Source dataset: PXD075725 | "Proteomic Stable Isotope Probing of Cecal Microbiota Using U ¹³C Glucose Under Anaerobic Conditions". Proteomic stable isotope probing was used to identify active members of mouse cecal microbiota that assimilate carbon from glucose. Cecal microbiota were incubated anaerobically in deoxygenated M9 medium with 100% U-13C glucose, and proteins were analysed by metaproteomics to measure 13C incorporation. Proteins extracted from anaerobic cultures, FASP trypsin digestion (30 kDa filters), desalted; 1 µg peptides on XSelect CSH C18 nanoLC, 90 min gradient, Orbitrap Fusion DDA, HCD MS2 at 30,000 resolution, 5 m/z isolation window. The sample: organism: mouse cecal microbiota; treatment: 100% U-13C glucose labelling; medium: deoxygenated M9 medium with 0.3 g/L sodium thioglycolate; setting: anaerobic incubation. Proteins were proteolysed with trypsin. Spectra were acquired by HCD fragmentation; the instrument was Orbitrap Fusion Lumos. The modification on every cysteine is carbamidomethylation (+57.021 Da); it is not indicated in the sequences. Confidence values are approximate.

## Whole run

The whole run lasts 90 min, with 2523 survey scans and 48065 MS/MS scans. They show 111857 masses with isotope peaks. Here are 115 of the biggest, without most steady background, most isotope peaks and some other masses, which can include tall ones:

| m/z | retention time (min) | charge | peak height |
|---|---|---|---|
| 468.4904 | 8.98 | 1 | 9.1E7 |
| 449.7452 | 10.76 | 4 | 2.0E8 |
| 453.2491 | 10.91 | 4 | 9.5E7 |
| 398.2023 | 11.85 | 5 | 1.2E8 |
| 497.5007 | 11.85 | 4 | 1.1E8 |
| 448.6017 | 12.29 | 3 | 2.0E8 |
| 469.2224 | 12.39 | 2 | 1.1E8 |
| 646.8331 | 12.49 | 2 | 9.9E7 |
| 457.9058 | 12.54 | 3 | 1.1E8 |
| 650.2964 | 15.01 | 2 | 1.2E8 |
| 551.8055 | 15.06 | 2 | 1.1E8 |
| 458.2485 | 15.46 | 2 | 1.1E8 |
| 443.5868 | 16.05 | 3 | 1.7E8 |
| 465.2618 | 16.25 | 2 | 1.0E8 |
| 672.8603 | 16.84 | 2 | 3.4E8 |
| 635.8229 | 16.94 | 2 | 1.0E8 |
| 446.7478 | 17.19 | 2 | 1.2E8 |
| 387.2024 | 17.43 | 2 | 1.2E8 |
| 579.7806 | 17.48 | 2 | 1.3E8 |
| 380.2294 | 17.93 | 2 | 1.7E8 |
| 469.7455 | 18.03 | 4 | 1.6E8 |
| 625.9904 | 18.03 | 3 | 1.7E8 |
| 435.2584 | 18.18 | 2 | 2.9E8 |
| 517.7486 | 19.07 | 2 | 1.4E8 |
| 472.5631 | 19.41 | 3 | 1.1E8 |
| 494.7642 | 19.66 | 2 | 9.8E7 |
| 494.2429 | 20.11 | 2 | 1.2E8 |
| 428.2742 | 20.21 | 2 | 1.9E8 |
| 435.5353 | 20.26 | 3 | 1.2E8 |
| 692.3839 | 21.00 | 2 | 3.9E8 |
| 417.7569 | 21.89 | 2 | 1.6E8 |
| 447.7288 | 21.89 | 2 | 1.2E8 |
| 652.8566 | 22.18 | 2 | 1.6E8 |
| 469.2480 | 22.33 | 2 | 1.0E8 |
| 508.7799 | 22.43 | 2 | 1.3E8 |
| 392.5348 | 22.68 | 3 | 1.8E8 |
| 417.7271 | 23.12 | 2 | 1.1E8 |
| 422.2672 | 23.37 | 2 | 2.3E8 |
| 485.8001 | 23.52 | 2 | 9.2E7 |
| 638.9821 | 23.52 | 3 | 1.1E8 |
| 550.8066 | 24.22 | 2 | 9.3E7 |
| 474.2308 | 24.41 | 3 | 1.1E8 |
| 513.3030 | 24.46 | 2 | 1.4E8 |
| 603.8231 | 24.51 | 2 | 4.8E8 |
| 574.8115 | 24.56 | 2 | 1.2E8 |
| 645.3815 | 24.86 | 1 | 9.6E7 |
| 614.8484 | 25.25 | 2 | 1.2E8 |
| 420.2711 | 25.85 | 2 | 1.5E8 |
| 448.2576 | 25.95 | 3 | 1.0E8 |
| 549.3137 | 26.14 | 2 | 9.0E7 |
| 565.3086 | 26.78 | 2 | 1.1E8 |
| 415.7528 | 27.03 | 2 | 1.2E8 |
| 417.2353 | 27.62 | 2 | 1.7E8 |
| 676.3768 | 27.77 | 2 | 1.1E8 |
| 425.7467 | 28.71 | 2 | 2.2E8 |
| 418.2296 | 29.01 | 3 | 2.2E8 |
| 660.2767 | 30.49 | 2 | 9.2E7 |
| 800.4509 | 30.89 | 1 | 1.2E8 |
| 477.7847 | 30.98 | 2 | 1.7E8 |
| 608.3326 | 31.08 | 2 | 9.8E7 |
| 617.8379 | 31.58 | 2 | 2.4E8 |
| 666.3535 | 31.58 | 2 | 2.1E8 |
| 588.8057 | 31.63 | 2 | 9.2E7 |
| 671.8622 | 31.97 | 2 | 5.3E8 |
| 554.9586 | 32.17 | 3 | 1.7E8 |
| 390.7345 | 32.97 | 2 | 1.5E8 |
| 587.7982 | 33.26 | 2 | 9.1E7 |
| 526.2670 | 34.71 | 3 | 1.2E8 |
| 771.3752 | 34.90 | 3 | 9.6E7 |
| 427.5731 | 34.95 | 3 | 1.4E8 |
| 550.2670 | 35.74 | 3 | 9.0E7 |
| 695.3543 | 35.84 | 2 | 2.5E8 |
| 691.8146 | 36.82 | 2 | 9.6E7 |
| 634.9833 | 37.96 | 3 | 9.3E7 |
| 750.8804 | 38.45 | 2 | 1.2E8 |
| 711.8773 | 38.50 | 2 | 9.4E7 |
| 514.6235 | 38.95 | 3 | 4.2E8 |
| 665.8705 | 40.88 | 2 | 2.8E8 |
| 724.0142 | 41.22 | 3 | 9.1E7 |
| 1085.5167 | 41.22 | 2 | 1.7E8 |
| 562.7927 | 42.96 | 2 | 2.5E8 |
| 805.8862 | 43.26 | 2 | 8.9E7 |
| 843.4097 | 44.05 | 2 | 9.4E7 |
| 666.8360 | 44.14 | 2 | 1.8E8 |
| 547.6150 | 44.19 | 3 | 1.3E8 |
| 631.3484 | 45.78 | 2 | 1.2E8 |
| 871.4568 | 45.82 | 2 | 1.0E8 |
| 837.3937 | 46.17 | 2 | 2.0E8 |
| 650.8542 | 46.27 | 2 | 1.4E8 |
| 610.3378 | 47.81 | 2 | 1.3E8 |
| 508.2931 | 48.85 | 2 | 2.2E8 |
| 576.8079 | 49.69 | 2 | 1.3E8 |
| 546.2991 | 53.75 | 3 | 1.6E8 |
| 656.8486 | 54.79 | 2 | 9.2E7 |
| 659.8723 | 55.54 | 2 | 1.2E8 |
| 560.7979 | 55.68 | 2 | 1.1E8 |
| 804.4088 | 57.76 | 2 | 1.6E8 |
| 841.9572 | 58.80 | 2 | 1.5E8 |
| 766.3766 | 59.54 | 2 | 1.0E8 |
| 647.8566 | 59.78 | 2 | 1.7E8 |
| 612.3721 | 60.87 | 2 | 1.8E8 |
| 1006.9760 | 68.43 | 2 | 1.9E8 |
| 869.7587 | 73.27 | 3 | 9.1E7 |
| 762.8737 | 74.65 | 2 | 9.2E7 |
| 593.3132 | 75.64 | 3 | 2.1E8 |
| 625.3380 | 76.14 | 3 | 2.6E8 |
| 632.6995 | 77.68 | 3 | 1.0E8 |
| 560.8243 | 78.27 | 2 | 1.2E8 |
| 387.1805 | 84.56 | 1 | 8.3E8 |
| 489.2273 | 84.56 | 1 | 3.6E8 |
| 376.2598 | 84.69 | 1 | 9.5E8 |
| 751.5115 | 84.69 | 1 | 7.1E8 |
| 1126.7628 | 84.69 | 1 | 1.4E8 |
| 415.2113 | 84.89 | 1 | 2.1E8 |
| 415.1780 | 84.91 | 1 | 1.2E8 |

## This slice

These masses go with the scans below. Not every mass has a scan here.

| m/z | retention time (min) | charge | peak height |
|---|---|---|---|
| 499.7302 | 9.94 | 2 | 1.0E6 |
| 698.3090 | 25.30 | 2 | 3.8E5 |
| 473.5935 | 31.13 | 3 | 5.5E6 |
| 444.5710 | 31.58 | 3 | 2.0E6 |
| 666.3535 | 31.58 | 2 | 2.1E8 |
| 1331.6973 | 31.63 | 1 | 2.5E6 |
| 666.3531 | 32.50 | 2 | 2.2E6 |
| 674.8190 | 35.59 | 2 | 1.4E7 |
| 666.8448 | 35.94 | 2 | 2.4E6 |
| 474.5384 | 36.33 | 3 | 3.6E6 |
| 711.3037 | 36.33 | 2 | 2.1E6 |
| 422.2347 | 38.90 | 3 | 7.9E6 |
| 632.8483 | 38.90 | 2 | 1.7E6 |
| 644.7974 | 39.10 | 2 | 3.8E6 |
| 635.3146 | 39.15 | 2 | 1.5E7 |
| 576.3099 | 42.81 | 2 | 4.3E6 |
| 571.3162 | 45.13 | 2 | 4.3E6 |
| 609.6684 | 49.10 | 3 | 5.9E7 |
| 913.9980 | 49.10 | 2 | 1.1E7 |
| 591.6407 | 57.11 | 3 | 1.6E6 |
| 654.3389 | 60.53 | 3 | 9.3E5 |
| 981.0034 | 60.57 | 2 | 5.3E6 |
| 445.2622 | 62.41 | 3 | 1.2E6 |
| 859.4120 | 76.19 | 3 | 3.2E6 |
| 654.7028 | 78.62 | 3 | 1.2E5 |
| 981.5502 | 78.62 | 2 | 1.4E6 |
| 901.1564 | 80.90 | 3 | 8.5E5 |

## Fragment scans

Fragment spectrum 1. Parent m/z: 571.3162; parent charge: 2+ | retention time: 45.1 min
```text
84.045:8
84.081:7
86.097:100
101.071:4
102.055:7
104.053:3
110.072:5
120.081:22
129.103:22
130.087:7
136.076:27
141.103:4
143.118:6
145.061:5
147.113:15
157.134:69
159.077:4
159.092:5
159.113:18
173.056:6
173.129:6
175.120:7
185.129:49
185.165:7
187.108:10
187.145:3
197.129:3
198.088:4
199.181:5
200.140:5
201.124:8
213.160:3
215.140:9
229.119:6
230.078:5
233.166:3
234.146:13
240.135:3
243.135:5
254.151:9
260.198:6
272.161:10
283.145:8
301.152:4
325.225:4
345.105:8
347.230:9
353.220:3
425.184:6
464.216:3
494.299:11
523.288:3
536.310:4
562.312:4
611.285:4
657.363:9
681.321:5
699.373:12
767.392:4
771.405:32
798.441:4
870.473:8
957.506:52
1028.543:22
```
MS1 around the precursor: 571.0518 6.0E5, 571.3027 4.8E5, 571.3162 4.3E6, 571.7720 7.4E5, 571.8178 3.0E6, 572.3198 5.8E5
Sequence: IASVNYFLSK
Match confidence: 0.99
Competing matches: none close
Marked peaks: 86.097: Imm-L/I, 157.134: a2, 957.506: y8, 185.129: b2, 771.405: y6, 136.076: Imm-Y, 1028.543: y9, 129.103: y1-H2O, 120.081: Imm-F, 159.113: int SV-CO, 147.113: y1, 234.146: y2, 494.299: y4, 272.161: b3, 187.108: int SV, 347.230: y3, 254.151: b3-H2O, 657.363: y5, 201.124: int LS, 870.473: y7, 84.081: Imm-K-NH3, 130.087: y1-NH3, 173.129: int LS-CO, 425.184: int NYF, 301.152: int SVN, 159.077: int AS, 562.312: p-H2O(2+), 353.220: b4-H2O, 464.216: int SVNY

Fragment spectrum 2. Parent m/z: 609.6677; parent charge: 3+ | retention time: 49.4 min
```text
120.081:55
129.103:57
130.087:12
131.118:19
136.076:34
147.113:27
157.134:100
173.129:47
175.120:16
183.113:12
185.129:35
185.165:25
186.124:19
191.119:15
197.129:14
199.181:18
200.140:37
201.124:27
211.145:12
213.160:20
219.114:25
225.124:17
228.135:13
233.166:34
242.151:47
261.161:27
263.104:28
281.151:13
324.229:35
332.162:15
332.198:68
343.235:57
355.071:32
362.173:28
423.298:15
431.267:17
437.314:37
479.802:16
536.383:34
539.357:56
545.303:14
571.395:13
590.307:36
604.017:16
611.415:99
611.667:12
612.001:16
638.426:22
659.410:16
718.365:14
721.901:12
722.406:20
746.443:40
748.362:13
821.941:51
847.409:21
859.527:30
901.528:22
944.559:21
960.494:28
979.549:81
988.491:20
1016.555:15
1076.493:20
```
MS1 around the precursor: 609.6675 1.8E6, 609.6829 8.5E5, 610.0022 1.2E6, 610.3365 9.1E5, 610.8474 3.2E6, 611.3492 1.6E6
Sequence: AIAEGKFDDEIVPVPVK
Match confidence: 0.90
Competing matches: none close
Marked peaks: 157.134: a2, 129.103: y1-H2O, 343.235: y3, 539.357: y5, 120.081: Imm-F, 821.941: y15(2+), 185.129: b2, 147.113: y1, 638.426: y6, 1076.493: b10, 722.406: y13(2+)+i, 721.901: y13(2+), 130.087: y1-NH3

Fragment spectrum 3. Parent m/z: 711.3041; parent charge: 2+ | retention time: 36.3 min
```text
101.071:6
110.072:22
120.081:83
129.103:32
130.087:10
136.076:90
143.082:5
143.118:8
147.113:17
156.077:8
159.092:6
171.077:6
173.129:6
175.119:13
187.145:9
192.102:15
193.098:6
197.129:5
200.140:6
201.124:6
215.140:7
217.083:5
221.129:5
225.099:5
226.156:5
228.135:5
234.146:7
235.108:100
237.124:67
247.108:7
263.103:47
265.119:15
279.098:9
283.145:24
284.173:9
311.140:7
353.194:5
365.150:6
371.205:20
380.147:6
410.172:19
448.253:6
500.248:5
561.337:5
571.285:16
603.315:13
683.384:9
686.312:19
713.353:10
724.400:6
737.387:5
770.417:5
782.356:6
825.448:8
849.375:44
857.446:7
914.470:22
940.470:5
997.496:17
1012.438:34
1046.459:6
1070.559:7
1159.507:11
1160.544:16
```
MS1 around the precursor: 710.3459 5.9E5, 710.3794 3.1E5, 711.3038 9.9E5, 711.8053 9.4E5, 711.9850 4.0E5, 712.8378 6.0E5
Sequence: DFFYYDAEHSK
Match confidence: 0.99
Competing matches: none close
Marked peaks: 235.108: a2, 136.076: Imm-Y, 120.081: Imm-F, 263.103: b2, 849.375: y7, 1012.438: y8, 129.103: y1-H2O, 283.145: int FY-CO, 110.072: Imm-H, 371.205: y3, 410.172: b3, 686.312: y6, 147.113: y1, 571.285: y5, 1159.507: y9, 130.087: y1-NH3, 279.098: int YD, 234.146: y2, 311.140: int FY, 353.194: y3-H2O, 225.099: int HS, 500.248: y4

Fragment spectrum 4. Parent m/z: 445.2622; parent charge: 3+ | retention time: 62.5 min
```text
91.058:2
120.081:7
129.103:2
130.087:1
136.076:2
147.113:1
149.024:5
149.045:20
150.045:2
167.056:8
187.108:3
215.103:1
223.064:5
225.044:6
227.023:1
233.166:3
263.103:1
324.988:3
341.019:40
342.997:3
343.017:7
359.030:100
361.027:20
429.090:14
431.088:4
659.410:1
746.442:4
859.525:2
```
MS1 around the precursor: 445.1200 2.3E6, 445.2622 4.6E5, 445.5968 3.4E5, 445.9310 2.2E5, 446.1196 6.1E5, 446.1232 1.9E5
Sequence: LFDVLSGLDKVK
Match confidence: 0.90
Competing matches: none close
Marked peaks: 120.081: Imm-F, 746.442: y7, 233.166: a2, 129.103: y1-H2O, 859.525: y8, 147.113: y1, 659.410: y6, 130.087: y1-NH3

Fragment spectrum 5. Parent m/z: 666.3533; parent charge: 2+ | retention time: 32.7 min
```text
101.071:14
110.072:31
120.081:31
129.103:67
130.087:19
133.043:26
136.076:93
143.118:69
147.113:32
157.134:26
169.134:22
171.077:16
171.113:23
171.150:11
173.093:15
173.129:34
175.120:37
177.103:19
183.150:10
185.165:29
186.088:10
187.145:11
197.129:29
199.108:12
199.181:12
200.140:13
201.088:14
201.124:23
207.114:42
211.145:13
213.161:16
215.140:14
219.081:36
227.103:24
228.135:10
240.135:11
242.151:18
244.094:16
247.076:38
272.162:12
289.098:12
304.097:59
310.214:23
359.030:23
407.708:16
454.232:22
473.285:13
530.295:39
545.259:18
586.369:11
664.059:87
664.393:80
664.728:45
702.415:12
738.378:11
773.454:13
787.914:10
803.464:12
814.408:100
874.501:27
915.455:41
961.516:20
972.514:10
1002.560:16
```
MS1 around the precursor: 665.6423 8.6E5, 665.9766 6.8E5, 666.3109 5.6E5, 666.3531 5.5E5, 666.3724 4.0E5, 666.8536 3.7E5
Sequence: GIAEGCANSILVK
Match confidence: 0.90
Competing matches: none close
Marked peaks: 143.118: a2, 129.103: y1-H2O, 147.113: y1, 133.043: Imm-C(cam), 171.113: b2, 961.516: y9, 130.087: y1-NH3, 242.151: b3

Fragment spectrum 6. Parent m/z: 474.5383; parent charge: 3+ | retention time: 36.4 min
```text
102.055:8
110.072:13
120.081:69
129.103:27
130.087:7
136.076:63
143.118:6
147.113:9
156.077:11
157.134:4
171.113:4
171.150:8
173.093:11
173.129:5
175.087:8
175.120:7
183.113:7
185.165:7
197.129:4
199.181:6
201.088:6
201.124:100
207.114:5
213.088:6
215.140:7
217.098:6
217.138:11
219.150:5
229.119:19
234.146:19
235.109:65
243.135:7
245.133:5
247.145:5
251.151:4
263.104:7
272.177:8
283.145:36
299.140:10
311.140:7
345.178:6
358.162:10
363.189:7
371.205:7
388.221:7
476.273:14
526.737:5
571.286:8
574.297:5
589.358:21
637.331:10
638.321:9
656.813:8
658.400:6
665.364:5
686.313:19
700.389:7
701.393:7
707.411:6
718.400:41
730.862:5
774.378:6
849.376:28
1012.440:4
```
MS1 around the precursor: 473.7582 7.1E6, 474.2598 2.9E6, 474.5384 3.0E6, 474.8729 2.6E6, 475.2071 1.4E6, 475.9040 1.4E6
Same neutral mass as scan 3, in a different charge state and at about the same time. Recurring here: that scan's b2, y1, y2, y3, y5, y6, y7 and y8.
Sequence: DFFYYDAEHSK
Match confidence: 0.99
Competing matches: none close
Marked peaks: 120.081: Imm-F, 235.109: a2, 136.076: Imm-Y, 849.376: y7, 129.103: y1-H2O, 234.146: y2, 686.313: y6, 110.072: Imm-H, 147.113: y1, 571.286: y5, 102.055: Imm-E, 263.104: b2, 130.087: y1-NH3, 371.205: y3, 1012.440: y8

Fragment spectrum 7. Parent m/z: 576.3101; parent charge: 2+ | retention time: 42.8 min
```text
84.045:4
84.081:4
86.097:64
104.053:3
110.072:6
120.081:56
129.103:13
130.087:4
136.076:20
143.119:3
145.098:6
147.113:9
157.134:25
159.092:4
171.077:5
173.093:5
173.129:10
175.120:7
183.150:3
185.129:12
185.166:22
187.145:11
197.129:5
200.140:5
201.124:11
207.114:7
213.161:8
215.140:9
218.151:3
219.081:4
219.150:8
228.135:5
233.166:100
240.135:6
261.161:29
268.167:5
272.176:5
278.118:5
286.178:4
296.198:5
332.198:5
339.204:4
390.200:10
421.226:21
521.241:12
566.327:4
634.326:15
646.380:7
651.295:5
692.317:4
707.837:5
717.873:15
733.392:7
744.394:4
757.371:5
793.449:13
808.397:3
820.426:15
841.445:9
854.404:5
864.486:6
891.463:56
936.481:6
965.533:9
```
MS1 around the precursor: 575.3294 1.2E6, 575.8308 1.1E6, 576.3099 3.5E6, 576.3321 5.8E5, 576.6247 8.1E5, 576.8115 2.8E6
Sequence: FIASVIMNEK
Match confidence: 0.99
Competing matches: none close
Marked peaks: 233.166: a2, 86.097: Imm-L/I, 891.463: y8, 120.081: Imm-F, 261.161: b2, 157.134: int IA-CO, 185.166: int VI-CO, 634.326: y5, 820.426: y7, 129.103: y1-H2O, 521.241: y4, 185.129: int IA, 390.200: y3, 147.113: y1, 213.161: int VI, 733.392: y6, 332.198: b3, 84.081: Imm-K-NH3, 84.045: Imm-E-H2O, 130.087: y1-NH3, 104.053: Imm-M

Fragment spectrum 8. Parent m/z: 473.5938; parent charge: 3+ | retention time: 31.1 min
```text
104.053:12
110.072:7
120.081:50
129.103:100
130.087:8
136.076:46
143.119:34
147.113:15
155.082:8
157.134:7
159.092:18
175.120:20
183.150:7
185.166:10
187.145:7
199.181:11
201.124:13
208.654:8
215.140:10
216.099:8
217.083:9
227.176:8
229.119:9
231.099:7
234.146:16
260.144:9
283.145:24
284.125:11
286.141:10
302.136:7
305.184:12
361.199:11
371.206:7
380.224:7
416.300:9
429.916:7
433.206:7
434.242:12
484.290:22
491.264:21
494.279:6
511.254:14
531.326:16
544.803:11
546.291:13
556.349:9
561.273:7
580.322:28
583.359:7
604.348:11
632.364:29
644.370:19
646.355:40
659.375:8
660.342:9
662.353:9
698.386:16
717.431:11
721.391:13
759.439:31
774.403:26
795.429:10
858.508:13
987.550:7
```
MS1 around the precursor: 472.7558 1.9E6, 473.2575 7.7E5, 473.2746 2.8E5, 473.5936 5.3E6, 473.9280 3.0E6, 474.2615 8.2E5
Sequence: MKATEVLDDLKR
Match confidence: 0.99
Competing matches: none close
Marked peaks: 646.355: y5, 759.439: y6, 580.322: y10(2+), 175.120: y1, 644.370: y11(2+), 531.326: y4, 858.508: y7, 104.053: Imm-M, 544.803: y9(2+), 284.125: int ATE-H2O, 416.300: y3, 660.342: b6, 260.144: b2, 208.654: y3(2+), 987.550: y8, 302.136: int ATE, 561.273: b5, 429.916: y11(3+), 380.224: y6(2+), 494.279: y8(2+)

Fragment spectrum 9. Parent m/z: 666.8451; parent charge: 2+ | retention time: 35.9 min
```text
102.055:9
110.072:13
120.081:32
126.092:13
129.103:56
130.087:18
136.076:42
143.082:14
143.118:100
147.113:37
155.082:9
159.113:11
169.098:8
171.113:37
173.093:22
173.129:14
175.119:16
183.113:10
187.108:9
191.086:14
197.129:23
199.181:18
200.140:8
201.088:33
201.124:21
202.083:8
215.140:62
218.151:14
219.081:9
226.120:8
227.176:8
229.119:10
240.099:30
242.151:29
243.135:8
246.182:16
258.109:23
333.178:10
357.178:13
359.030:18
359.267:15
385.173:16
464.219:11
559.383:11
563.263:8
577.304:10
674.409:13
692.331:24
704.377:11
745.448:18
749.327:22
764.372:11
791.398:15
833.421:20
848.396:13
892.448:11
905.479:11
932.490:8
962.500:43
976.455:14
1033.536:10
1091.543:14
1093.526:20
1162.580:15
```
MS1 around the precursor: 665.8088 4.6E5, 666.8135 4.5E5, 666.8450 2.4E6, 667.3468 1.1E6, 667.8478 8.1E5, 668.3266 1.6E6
Against scan 5, this peptide measures about 0.98 Da heavier. Shared peaks include scan 5's b2, b3 and y1. Moved by the same mass: that scan's y9 to 962.500.
Sequence: GIAEGCAN[Deamidated]SILVK
Match confidence: 0.99
Competing matches: none close
Marked peaks: 143.118: a2, 129.103: y1-H2O, 962.500: y9, 171.113: b2, 147.113: y1, 240.099: int AEG-H2O, 242.151: b3, 258.109: int AEG, 745.448: y7, 130.087: y1-NH3, 246.182: y2, 1162.580: y11, 359.267: y3, 1091.543: y10, 674.409: y6, 559.383: y5, 905.479: y8, 102.055: Imm-E

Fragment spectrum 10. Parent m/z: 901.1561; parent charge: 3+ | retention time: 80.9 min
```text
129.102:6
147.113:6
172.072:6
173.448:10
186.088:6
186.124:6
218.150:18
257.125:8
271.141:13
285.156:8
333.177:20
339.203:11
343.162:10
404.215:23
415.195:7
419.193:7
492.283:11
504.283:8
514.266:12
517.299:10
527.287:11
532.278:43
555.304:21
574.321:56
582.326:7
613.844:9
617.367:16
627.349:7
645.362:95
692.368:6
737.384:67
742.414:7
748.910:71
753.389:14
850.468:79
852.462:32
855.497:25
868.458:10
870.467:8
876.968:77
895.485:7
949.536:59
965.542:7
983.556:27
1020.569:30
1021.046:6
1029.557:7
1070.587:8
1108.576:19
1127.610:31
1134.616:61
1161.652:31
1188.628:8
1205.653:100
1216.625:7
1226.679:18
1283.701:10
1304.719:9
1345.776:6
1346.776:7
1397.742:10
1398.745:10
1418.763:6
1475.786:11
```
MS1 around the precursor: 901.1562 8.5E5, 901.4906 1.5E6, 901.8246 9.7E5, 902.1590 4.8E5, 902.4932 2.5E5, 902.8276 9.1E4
Sequence: IPSSFLPIQSGVGNVANAVLYGLADAK
Match confidence: 0.95
Competing matches: none close
Marked peaks: 1205.653: y12, 645.362: b6, 850.468: y8, 737.384: y7, 1134.616: y11, 949.536: y9, 574.321: y6, 532.278: b5, 1127.610: b11, 1020.569: y10, 983.556: b9, 855.497: b8, 404.215: y4, 333.177: y3, 1226.679: b12, 218.150: y2, 617.367: a6, 271.141: int VGN, 514.266: b5-H2O, 339.203: int PIQ, 1475.786: y15, 1398.745: b14+i, 1397.742: b14, 517.299: y5, 1283.701: b13, 1304.719: y13, 1188.628: y12-NH3, 257.125: int ANA, 1070.587: b10, 504.283: a5, 285.156: int NVA, 742.414: b7, 419.193: int PSSF, 895.485: p-NH3(3+), 582.326: int PIQSGV, 965.542: b9-H2O, 627.349: b6-H2O, 129.102: y1-H2O, 186.088: int AN, 172.072: int GN, 1418.763: y14, 147.113: y1

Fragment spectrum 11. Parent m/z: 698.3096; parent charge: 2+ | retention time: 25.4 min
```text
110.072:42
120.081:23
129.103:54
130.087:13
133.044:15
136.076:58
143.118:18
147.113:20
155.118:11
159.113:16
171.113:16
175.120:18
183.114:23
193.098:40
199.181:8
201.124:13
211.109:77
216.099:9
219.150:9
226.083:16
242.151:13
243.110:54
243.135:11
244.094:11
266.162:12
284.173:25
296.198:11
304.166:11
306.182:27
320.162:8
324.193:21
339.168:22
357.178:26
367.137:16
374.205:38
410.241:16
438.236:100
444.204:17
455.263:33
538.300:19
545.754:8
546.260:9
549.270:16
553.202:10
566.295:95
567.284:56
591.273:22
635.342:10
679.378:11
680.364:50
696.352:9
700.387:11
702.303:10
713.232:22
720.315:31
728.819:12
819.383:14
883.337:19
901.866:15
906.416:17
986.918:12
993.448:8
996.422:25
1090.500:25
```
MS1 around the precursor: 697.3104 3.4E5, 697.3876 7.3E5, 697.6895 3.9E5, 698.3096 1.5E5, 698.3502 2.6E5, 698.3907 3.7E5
Sequence: no confident match

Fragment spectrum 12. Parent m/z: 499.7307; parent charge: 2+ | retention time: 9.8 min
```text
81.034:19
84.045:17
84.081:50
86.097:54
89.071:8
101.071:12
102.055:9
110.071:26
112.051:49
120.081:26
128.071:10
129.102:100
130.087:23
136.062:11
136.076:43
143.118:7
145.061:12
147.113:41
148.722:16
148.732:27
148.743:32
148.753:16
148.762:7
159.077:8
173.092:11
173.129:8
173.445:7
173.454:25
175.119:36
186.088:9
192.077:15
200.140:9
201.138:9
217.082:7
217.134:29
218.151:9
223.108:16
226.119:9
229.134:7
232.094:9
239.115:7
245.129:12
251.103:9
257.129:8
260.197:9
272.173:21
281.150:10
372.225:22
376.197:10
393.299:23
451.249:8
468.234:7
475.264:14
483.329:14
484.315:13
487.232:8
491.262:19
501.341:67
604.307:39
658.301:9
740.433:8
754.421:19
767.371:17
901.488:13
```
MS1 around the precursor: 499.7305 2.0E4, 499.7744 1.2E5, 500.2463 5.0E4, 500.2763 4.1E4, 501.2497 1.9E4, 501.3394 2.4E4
Sequence: SGSYEVNSR
Match confidence: 0.99
Competing matches: none close
Marked peaks: 136.076: Imm-Y, 604.307: y5, 175.119: y1, 84.045: Imm-E-H2O, 767.371: y6, 475.264: y4, 145.061: b2, 245.129: y2-NH3, 376.197: y3, 102.055: Imm-E, 232.094: b3

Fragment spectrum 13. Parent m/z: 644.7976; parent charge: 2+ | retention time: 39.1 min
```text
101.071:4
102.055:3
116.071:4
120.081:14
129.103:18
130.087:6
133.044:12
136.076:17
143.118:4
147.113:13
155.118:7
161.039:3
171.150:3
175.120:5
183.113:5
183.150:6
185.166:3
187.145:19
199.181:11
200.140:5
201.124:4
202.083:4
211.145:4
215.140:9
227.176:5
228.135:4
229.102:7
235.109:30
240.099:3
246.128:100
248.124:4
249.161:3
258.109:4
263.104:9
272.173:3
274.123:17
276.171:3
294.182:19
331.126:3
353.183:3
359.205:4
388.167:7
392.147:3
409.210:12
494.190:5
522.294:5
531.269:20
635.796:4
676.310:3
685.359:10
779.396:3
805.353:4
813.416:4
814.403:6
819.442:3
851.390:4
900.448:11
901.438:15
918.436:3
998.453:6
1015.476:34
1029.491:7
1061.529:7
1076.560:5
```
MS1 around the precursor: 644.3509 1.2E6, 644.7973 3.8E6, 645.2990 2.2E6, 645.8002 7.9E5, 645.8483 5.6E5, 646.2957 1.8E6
Sequence: CINSEYIDFK
Match confidence: 0.99
Competing matches: none close
Marked peaks: 246.128: a2, 1015.476: y8, 235.109: int DF-CO, 294.182: y2, 129.103: y1-H2O, 136.076: Imm-Y, 274.123: b2, 901.438: y7, 120.081: Imm-F, 147.113: y1, 133.044: a1, 409.210: y3, 685.359: y5, 263.104: int DF, 388.167: b3, 998.453: y8-NH3, 814.403: y6, 130.087: y1-NH3, 200.140: int IN-CO, 522.294: y4, 494.190: int NSEY, 228.135: int IN, 635.796: p-H2O(2+), 202.083: int NS, 102.055: Imm-E, 276.171: y2-H2O, 331.126: int NSE

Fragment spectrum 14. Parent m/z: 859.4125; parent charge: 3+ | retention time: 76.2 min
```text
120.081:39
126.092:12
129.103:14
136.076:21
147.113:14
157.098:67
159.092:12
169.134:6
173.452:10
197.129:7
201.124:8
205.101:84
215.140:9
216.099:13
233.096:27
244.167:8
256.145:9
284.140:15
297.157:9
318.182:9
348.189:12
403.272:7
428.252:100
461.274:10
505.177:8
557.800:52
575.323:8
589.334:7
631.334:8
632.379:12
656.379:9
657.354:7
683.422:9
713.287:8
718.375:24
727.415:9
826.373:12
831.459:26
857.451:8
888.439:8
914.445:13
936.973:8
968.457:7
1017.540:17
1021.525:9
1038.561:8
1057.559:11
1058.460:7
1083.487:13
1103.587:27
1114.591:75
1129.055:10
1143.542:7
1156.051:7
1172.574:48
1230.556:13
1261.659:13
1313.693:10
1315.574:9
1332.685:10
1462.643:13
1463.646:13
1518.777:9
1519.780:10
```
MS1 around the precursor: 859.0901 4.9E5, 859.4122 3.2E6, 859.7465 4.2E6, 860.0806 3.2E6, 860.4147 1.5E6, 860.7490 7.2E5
Sequence: TMSTDTNGHIWAFPWIEQLGSGK
Match confidence: 0.99
Competing matches: none close
Marked peaks: 205.101: a2, 1114.591: y10, 557.800: y10(2+), 1172.574: y21(2+), 120.081: Imm-F, 233.096: b2, 831.459: y8, 718.375: y7, 1017.540: y9, 284.140: int PW, 147.113: y1, 129.103: y1-H2O, 1463.646: b13+i, 216.099: int TN, 1462.643: b13, 1261.659: y11, 159.092: Imm-W, 348.189: y4, 1129.055: y20(2+), 461.274: y5, 1519.780: y13+i, 1518.777: y13, 256.145: int PW-CO, 1315.574: b12, 631.334: y11(2+), 589.334: y6, 1143.542: b20(2+), 1058.460: b10

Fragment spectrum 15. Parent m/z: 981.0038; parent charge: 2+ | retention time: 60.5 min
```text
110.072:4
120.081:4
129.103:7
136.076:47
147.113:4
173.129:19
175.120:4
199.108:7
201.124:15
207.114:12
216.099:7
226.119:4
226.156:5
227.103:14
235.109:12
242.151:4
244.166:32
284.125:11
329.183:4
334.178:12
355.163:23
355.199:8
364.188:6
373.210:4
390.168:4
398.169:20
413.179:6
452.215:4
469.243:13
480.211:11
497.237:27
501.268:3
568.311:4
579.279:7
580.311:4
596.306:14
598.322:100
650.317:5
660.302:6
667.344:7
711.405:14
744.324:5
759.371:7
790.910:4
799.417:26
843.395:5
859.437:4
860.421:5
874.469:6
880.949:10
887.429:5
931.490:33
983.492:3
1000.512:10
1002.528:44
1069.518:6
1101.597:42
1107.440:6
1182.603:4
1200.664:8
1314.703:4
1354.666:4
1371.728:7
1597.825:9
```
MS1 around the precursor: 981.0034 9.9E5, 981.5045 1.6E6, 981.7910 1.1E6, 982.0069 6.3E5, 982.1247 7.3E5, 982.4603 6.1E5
Sequence: SLYPEGNVVAGYIPGAEPK
Match confidence: 0.99
Competing matches: none close
Marked peaks: 598.322: y6, 136.076: Imm-Y, 1002.528: y10, 1101.597: y11, 931.490: y9, 244.166: y2, 497.237: int PEGNV, 799.417: y16(2+), 355.163: int PGAE, 398.169: int PEGN, 173.129: a2, 201.124: b2, 596.306: int PEGNVV, 227.103: int PE, 711.405: y7, 334.178: int GYI, 284.125: int PEG, 880.949: y17(2+), 1597.825: y16, 355.199: y3-H2O, 1200.664: y12, 1371.728: y14, 129.103: y1-H2O, 199.108: int PE-CO, 364.188: b3, 874.469: y8, 226.156: y2-H2O, 744.324: b7-NH3, 860.421: b8, 843.395: b8-NH3, 147.113: y1, 790.910: y16-NH3(2+), 452.215: int PGAEP, 390.168: int YPE, 1314.703: y13, 580.311: y6-H2O, 373.210: y3, 226.119: int PGA, 501.268: y5

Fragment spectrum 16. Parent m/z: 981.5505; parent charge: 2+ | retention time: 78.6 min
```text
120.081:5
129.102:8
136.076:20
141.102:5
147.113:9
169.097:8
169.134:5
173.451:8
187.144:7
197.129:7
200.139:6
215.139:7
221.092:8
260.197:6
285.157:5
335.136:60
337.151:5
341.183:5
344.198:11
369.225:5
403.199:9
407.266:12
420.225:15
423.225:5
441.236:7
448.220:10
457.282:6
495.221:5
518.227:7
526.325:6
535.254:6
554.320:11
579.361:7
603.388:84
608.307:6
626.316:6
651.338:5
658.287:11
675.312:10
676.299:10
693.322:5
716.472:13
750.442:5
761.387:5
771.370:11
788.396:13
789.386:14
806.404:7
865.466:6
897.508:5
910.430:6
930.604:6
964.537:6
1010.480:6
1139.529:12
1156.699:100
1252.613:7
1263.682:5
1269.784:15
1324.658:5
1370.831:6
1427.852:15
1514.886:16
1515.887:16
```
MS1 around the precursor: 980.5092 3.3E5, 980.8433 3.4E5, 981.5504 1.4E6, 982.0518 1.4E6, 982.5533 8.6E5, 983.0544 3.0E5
Sequence: YGNLSGTLPETLLPVFLK
Match confidence: 0.99
Competing matches: none close
Marked peaks: 1156.699: y10, 603.388: y5, 335.136: b3, 136.076: Imm-Y, 1515.887: y14+i, 1514.886: y14, 420.225: a4, 1427.852: y13, 1269.784: y11, 789.386: b8-NH3, 788.396: b8-H2O, 716.472: y6, 407.266: y3, 554.320: int PETLL, 344.198: int PVF, 448.220: b4, 676.299: b7-NH3, 675.312: b7-H2O, 147.113: y1, 221.092: b2, 129.102: y1-H2O, 187.144: int TL-CO, 441.236: int TLPE, 806.404: b8, 215.139: int TL, 197.129: int PV, 518.227: b5-NH3, 930.604: y8, 457.282: int LPVF, 260.197: y2, 1370.831: y12, 535.254: b5, 120.081: Imm-F, 693.322: b7, 169.134: int PV-CO, 285.157: int GNL

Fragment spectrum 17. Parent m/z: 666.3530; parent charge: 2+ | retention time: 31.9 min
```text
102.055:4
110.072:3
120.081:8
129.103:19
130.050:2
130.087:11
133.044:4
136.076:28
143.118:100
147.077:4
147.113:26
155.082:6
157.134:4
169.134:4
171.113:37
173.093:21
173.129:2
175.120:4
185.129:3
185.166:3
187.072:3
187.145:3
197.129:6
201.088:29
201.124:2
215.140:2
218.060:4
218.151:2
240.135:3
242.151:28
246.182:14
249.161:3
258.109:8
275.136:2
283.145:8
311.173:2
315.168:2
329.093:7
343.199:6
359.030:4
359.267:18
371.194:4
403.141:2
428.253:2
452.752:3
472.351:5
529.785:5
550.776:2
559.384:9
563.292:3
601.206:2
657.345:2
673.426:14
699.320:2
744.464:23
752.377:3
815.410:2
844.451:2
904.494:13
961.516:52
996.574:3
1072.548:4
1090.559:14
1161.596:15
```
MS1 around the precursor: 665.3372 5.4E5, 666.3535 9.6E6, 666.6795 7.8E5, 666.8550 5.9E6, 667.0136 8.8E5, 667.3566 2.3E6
The same precursor as scan 5. Shared peaks include that scan's b2, b3, y1 and y9.
Sequence: GIAEGCANSILVK
Match confidence: 0.99
Competing matches: none close
Marked peaks: 143.118: a2, 961.516: y9, 171.113: b2, 201.088: int AE, 242.151: b3, 147.113: y1, 744.464: y7, 173.093: int AE-CO, 129.103: y1-H2O, 359.267: y3, 1161.596: y11, 246.182: y2, 1090.559: y10, 673.426: y6, 904.494: y8, 130.087: y1-NH3, 559.384: y5, 258.109: int AEG, 343.199: a4, 472.351: y4, 102.055: Imm-E, 157.134: int IA-CO, 133.044: Imm-C(cam), 371.194: b4, 218.060: int GC, 1072.548: y10-H2O, 185.129: int IA, 452.752: y8(2+), 187.072: int EG, 201.124: int SI, 315.168: int NSI, 428.253: int NSIL, 173.129: int SI-CO, 657.345: p-H2O(2+), 403.141: int GCAN

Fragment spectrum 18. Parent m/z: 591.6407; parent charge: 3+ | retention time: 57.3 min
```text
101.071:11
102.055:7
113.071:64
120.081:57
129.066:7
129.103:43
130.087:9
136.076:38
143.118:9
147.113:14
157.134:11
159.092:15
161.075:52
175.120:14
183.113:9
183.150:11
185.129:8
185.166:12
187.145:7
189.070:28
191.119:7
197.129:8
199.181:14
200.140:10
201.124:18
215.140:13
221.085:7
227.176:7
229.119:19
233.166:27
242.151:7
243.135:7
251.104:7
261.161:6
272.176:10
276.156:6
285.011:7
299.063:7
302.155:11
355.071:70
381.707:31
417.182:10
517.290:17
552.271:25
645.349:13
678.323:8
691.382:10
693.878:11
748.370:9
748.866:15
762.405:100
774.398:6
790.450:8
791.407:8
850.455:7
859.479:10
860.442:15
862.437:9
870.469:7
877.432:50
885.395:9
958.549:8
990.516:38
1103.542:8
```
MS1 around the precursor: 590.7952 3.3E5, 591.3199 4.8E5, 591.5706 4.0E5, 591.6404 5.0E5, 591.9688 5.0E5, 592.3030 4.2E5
Sequence: GADTILVGWGGTYGHLR
Match confidence: 0.90
Competing matches: none close
Marked peaks: 136.076: Imm-Y, 552.271: y10(2+), 159.092: Imm-W, 860.442: y8, 175.120: y1, 645.349: y5, 101.071: a2, 1103.542: y10, 129.066: b2

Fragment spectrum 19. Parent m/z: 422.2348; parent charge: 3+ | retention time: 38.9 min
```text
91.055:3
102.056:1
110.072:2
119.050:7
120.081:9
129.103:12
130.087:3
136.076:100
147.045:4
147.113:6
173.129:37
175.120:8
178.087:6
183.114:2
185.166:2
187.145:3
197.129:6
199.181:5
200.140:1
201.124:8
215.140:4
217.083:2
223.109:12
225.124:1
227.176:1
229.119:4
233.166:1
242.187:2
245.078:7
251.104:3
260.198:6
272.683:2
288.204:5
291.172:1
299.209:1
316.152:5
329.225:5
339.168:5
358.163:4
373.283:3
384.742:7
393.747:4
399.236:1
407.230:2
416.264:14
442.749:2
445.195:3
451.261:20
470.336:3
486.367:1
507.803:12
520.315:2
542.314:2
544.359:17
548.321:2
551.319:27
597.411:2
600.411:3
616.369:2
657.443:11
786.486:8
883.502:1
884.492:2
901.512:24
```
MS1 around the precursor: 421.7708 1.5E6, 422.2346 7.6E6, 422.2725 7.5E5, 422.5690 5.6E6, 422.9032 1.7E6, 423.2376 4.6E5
Sequence: YSIDELKQLR
Match confidence: 0.99
Competing matches: none close
Marked peaks: 136.076: Imm-Y, 173.129: int SI-CO, 551.319: y9(2+), 901.512: y7, 451.261: y7(2+), 544.359: y4, 416.264: y3, 223.109: a2, 507.803: y8(2+), 657.443: y5, 786.486: y6, 175.120: y1, 201.124: int SI, 384.742: y6-H2O(2+), 245.078: int DE, 288.204: y2, 329.225: y5(2+), 316.152: int SID, 358.163: int IDE, 229.119: int ID, 393.747: y6(2+), 251.104: b2, 445.195: int SIDE, 217.083: int DE-CO, 183.114: int SI-H2O, 542.314: y9-H2O(2+), 442.749: y7-NH3(2+), 242.187: int LK, 884.492: y7-NH3, 272.683: y4(2+), 102.056: Imm-E, 883.502: y7-H2O, 399.236: y3-NH3

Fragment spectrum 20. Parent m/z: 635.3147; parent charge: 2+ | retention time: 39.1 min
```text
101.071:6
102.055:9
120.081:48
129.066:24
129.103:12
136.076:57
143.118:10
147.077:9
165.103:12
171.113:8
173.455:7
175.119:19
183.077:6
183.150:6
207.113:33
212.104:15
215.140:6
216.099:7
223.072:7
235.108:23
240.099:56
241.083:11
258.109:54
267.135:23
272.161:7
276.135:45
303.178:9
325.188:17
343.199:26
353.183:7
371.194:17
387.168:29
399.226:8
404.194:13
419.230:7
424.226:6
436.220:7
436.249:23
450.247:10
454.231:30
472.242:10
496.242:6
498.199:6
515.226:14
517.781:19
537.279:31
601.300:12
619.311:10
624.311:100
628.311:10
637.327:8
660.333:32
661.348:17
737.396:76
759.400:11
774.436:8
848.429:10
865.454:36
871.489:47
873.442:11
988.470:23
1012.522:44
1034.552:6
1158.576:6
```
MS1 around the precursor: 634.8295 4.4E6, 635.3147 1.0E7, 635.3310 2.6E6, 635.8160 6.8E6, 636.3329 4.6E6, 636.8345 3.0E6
Sequence: EQFQLSSFQR
Match confidence: 0.99
Competing matches: none close
Marked peaks: 624.311: y5, 737.396: y6, 240.099: b2-H2O, 258.109: b2, 120.081: Imm-F, 276.135: int QF, 1012.522: y8, 865.454: y7, 207.113: int SF-CO, 537.279: y4, 387.168: b3-H2O, 235.108: int SF, 175.119: y1, 515.226: b4-H2O, 404.194: int QFQ, 241.083: b2-NH3, 450.247: y3, 848.429: y7-NH3, 628.311: b5-H2O, 102.055: a1, 303.178: y2, 101.071: Imm-Q, 424.226: y7-H2O(2+)

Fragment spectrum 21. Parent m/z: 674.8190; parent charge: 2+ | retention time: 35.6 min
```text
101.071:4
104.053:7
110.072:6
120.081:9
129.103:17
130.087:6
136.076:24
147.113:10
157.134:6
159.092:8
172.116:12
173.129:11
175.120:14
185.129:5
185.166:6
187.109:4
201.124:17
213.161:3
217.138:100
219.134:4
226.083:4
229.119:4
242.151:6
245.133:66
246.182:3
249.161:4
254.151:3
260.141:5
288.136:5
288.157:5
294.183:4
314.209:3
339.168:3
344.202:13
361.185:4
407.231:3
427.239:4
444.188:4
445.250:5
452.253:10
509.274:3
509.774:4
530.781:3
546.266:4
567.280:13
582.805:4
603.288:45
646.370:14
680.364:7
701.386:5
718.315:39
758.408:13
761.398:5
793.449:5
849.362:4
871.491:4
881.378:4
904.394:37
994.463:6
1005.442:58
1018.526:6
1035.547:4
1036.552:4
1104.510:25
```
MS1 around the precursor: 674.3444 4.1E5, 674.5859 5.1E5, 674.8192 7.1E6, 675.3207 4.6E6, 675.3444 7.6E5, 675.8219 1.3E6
Sequence: MLVTWDGGQGER
Match confidence: 0.99
Competing matches: none close
Marked peaks: 217.138: a2, 245.133: b2, 1005.442: y9, 603.288: y6, 718.315: y7, 904.394: y8, 1104.510: y10, 201.124: int VT, 175.120: y1, 344.202: b3, 173.129: int VT-CO, 159.092: Imm-W, 104.053: Imm-M, 185.166: int LV-CO, 445.250: b4, 260.141: int TW-CO, 288.136: int TW, 444.188: y8-NH3(2+), 361.185: y3, 546.266: y5, 101.071: Imm-Q, 427.239: b4-H2O, 314.209: int LVT, 213.161: int LV

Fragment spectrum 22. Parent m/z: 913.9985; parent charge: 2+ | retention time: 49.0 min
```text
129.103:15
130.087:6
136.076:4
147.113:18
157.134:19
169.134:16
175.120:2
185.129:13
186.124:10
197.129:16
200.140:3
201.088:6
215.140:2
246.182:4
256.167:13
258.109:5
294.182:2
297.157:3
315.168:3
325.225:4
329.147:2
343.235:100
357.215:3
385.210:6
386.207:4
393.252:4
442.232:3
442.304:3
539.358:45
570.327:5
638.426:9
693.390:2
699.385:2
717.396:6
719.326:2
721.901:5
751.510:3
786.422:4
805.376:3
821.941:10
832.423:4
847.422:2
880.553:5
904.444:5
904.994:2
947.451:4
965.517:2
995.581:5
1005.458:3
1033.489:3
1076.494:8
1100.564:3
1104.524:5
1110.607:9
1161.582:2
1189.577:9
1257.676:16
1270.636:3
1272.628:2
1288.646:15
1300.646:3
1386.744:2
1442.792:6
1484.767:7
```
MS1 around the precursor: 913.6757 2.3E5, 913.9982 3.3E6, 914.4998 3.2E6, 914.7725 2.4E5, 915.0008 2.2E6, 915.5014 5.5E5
The same neutral mass as scan 2, at another charge and at about the same time. Recurring here: scan 2's b2, b10, y1, y3, y5, y6, y13(2+) and y15(2+).
Sequence: AIAEGKFDDEIVPVPVK
Match confidence: 0.99
Competing matches: none close
Marked peaks: 343.235: y3, 539.358: y5, 157.134: a2, 147.113: y1, 1257.676: y11, 169.134: int VP-CO, 197.129: int VP, 129.103: y1-H2O, 1288.646: b12, 185.129: b2, 256.167: b3, 186.124: int GK, 821.941: y15(2+), 638.426: y6, 1110.607: y10, 1189.577: b11, 1076.494: b10, 1484.767: b14, 717.396: b7, 201.088: int AE, 1442.792: y13, 385.210: b4, 130.087: y1-NH3, 721.901: y13(2+), 880.553: y8, 570.327: b6, 258.109: int AEG, 995.581: y9, 947.451: b9, 246.182: y2, 325.225: y3-H2O, 393.252: int VPVP, 832.423: b8, 386.207: int AEGK, 786.422: y14(2+), 357.215: a4, 442.304: y4, 751.510: y7, 315.168: int EGK, 1270.636: b12-H2O, 442.232: b5, 297.157: int EGK-H2O, 693.390: y12(2+), 294.182: int PVP, 699.385: b7-H2O, 904.994: p-H2O(2+), 1161.582: a11

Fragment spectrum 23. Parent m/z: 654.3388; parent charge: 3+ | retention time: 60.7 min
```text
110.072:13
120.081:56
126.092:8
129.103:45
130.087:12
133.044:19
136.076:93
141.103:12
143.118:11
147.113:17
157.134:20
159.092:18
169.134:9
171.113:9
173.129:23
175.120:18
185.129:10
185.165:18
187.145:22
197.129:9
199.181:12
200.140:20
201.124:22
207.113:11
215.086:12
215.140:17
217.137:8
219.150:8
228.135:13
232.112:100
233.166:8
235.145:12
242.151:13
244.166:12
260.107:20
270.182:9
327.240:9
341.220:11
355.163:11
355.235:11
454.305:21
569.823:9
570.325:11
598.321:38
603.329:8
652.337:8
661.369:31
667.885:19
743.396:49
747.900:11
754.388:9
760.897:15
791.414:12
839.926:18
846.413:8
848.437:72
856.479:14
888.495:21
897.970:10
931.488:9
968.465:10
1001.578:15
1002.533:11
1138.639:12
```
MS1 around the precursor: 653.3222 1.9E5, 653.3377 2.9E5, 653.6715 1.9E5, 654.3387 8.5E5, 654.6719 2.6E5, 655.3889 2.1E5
Same neutral mass as scan 15, at another charge and at about the same time. Shared peaks include scan 15's b2, y1, y2, y6, y9 and y10.
Sequence: SLYPEGNVVAGYIPGAEPK
Match confidence: 0.90
Competing matches: none close
Marked peaks: 136.076: Imm-Y, 129.103: y1-H2O, 598.321: y6, 173.129: a2, 201.124: b2, 147.113: y1, 130.087: y1-NH3, 244.166: y2, 1002.533: y10, 931.488: y9

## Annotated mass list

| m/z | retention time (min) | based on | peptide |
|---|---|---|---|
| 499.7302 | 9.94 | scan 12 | SGSYEVNSR |
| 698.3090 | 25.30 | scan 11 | no label |
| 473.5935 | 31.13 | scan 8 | MKATEVLDDLKR |
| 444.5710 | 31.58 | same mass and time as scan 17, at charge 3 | GIAEGCANSILVK |
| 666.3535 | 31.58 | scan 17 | GIAEGCANSILVK |
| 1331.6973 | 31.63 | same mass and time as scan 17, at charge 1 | GIAEGCANSILVK |
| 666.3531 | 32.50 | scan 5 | GIAEGCANSILVK |
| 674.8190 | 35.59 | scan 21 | MLVTWDGGQGER |
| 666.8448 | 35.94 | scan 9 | GIAEGCAN[Deamidated]SILVK |
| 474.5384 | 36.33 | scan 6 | DFFYYDAEHSK |
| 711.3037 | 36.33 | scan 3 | DFFYYDAEHSK |
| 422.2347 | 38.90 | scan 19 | YSIDELKQLR |
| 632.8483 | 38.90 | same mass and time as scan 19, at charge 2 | YSIDELKQLR |
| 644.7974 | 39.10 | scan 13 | CINSEYIDFK |
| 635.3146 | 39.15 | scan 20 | EQFQLSSFQR |
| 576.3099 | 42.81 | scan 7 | FIASVIMNEK |
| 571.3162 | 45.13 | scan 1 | IASVNYFLSK |
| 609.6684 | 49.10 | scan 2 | AIAEGKFDDEIVPVPVK |
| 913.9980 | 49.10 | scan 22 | AIAEGKFDDEIVPVPVK |
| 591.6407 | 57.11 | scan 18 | GADTILVGWGGTYGHLR |
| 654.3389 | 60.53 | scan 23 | SLYPEGNVVAGYIPGAEPK |
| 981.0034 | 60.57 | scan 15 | SLYPEGNVVAGYIPGAEPK |
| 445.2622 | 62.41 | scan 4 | LFDVLSGLDKVK |
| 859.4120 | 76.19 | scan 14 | TMSTDTNGHIWAFPWIEQLGSGK |
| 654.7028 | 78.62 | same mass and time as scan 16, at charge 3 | YGNLSGTLPETLLPVFLK |
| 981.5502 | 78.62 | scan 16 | YGNLSGTLPETLLPVFLK |
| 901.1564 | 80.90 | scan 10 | IPSSFLPIQSGVGNVANAVLYGLADAK |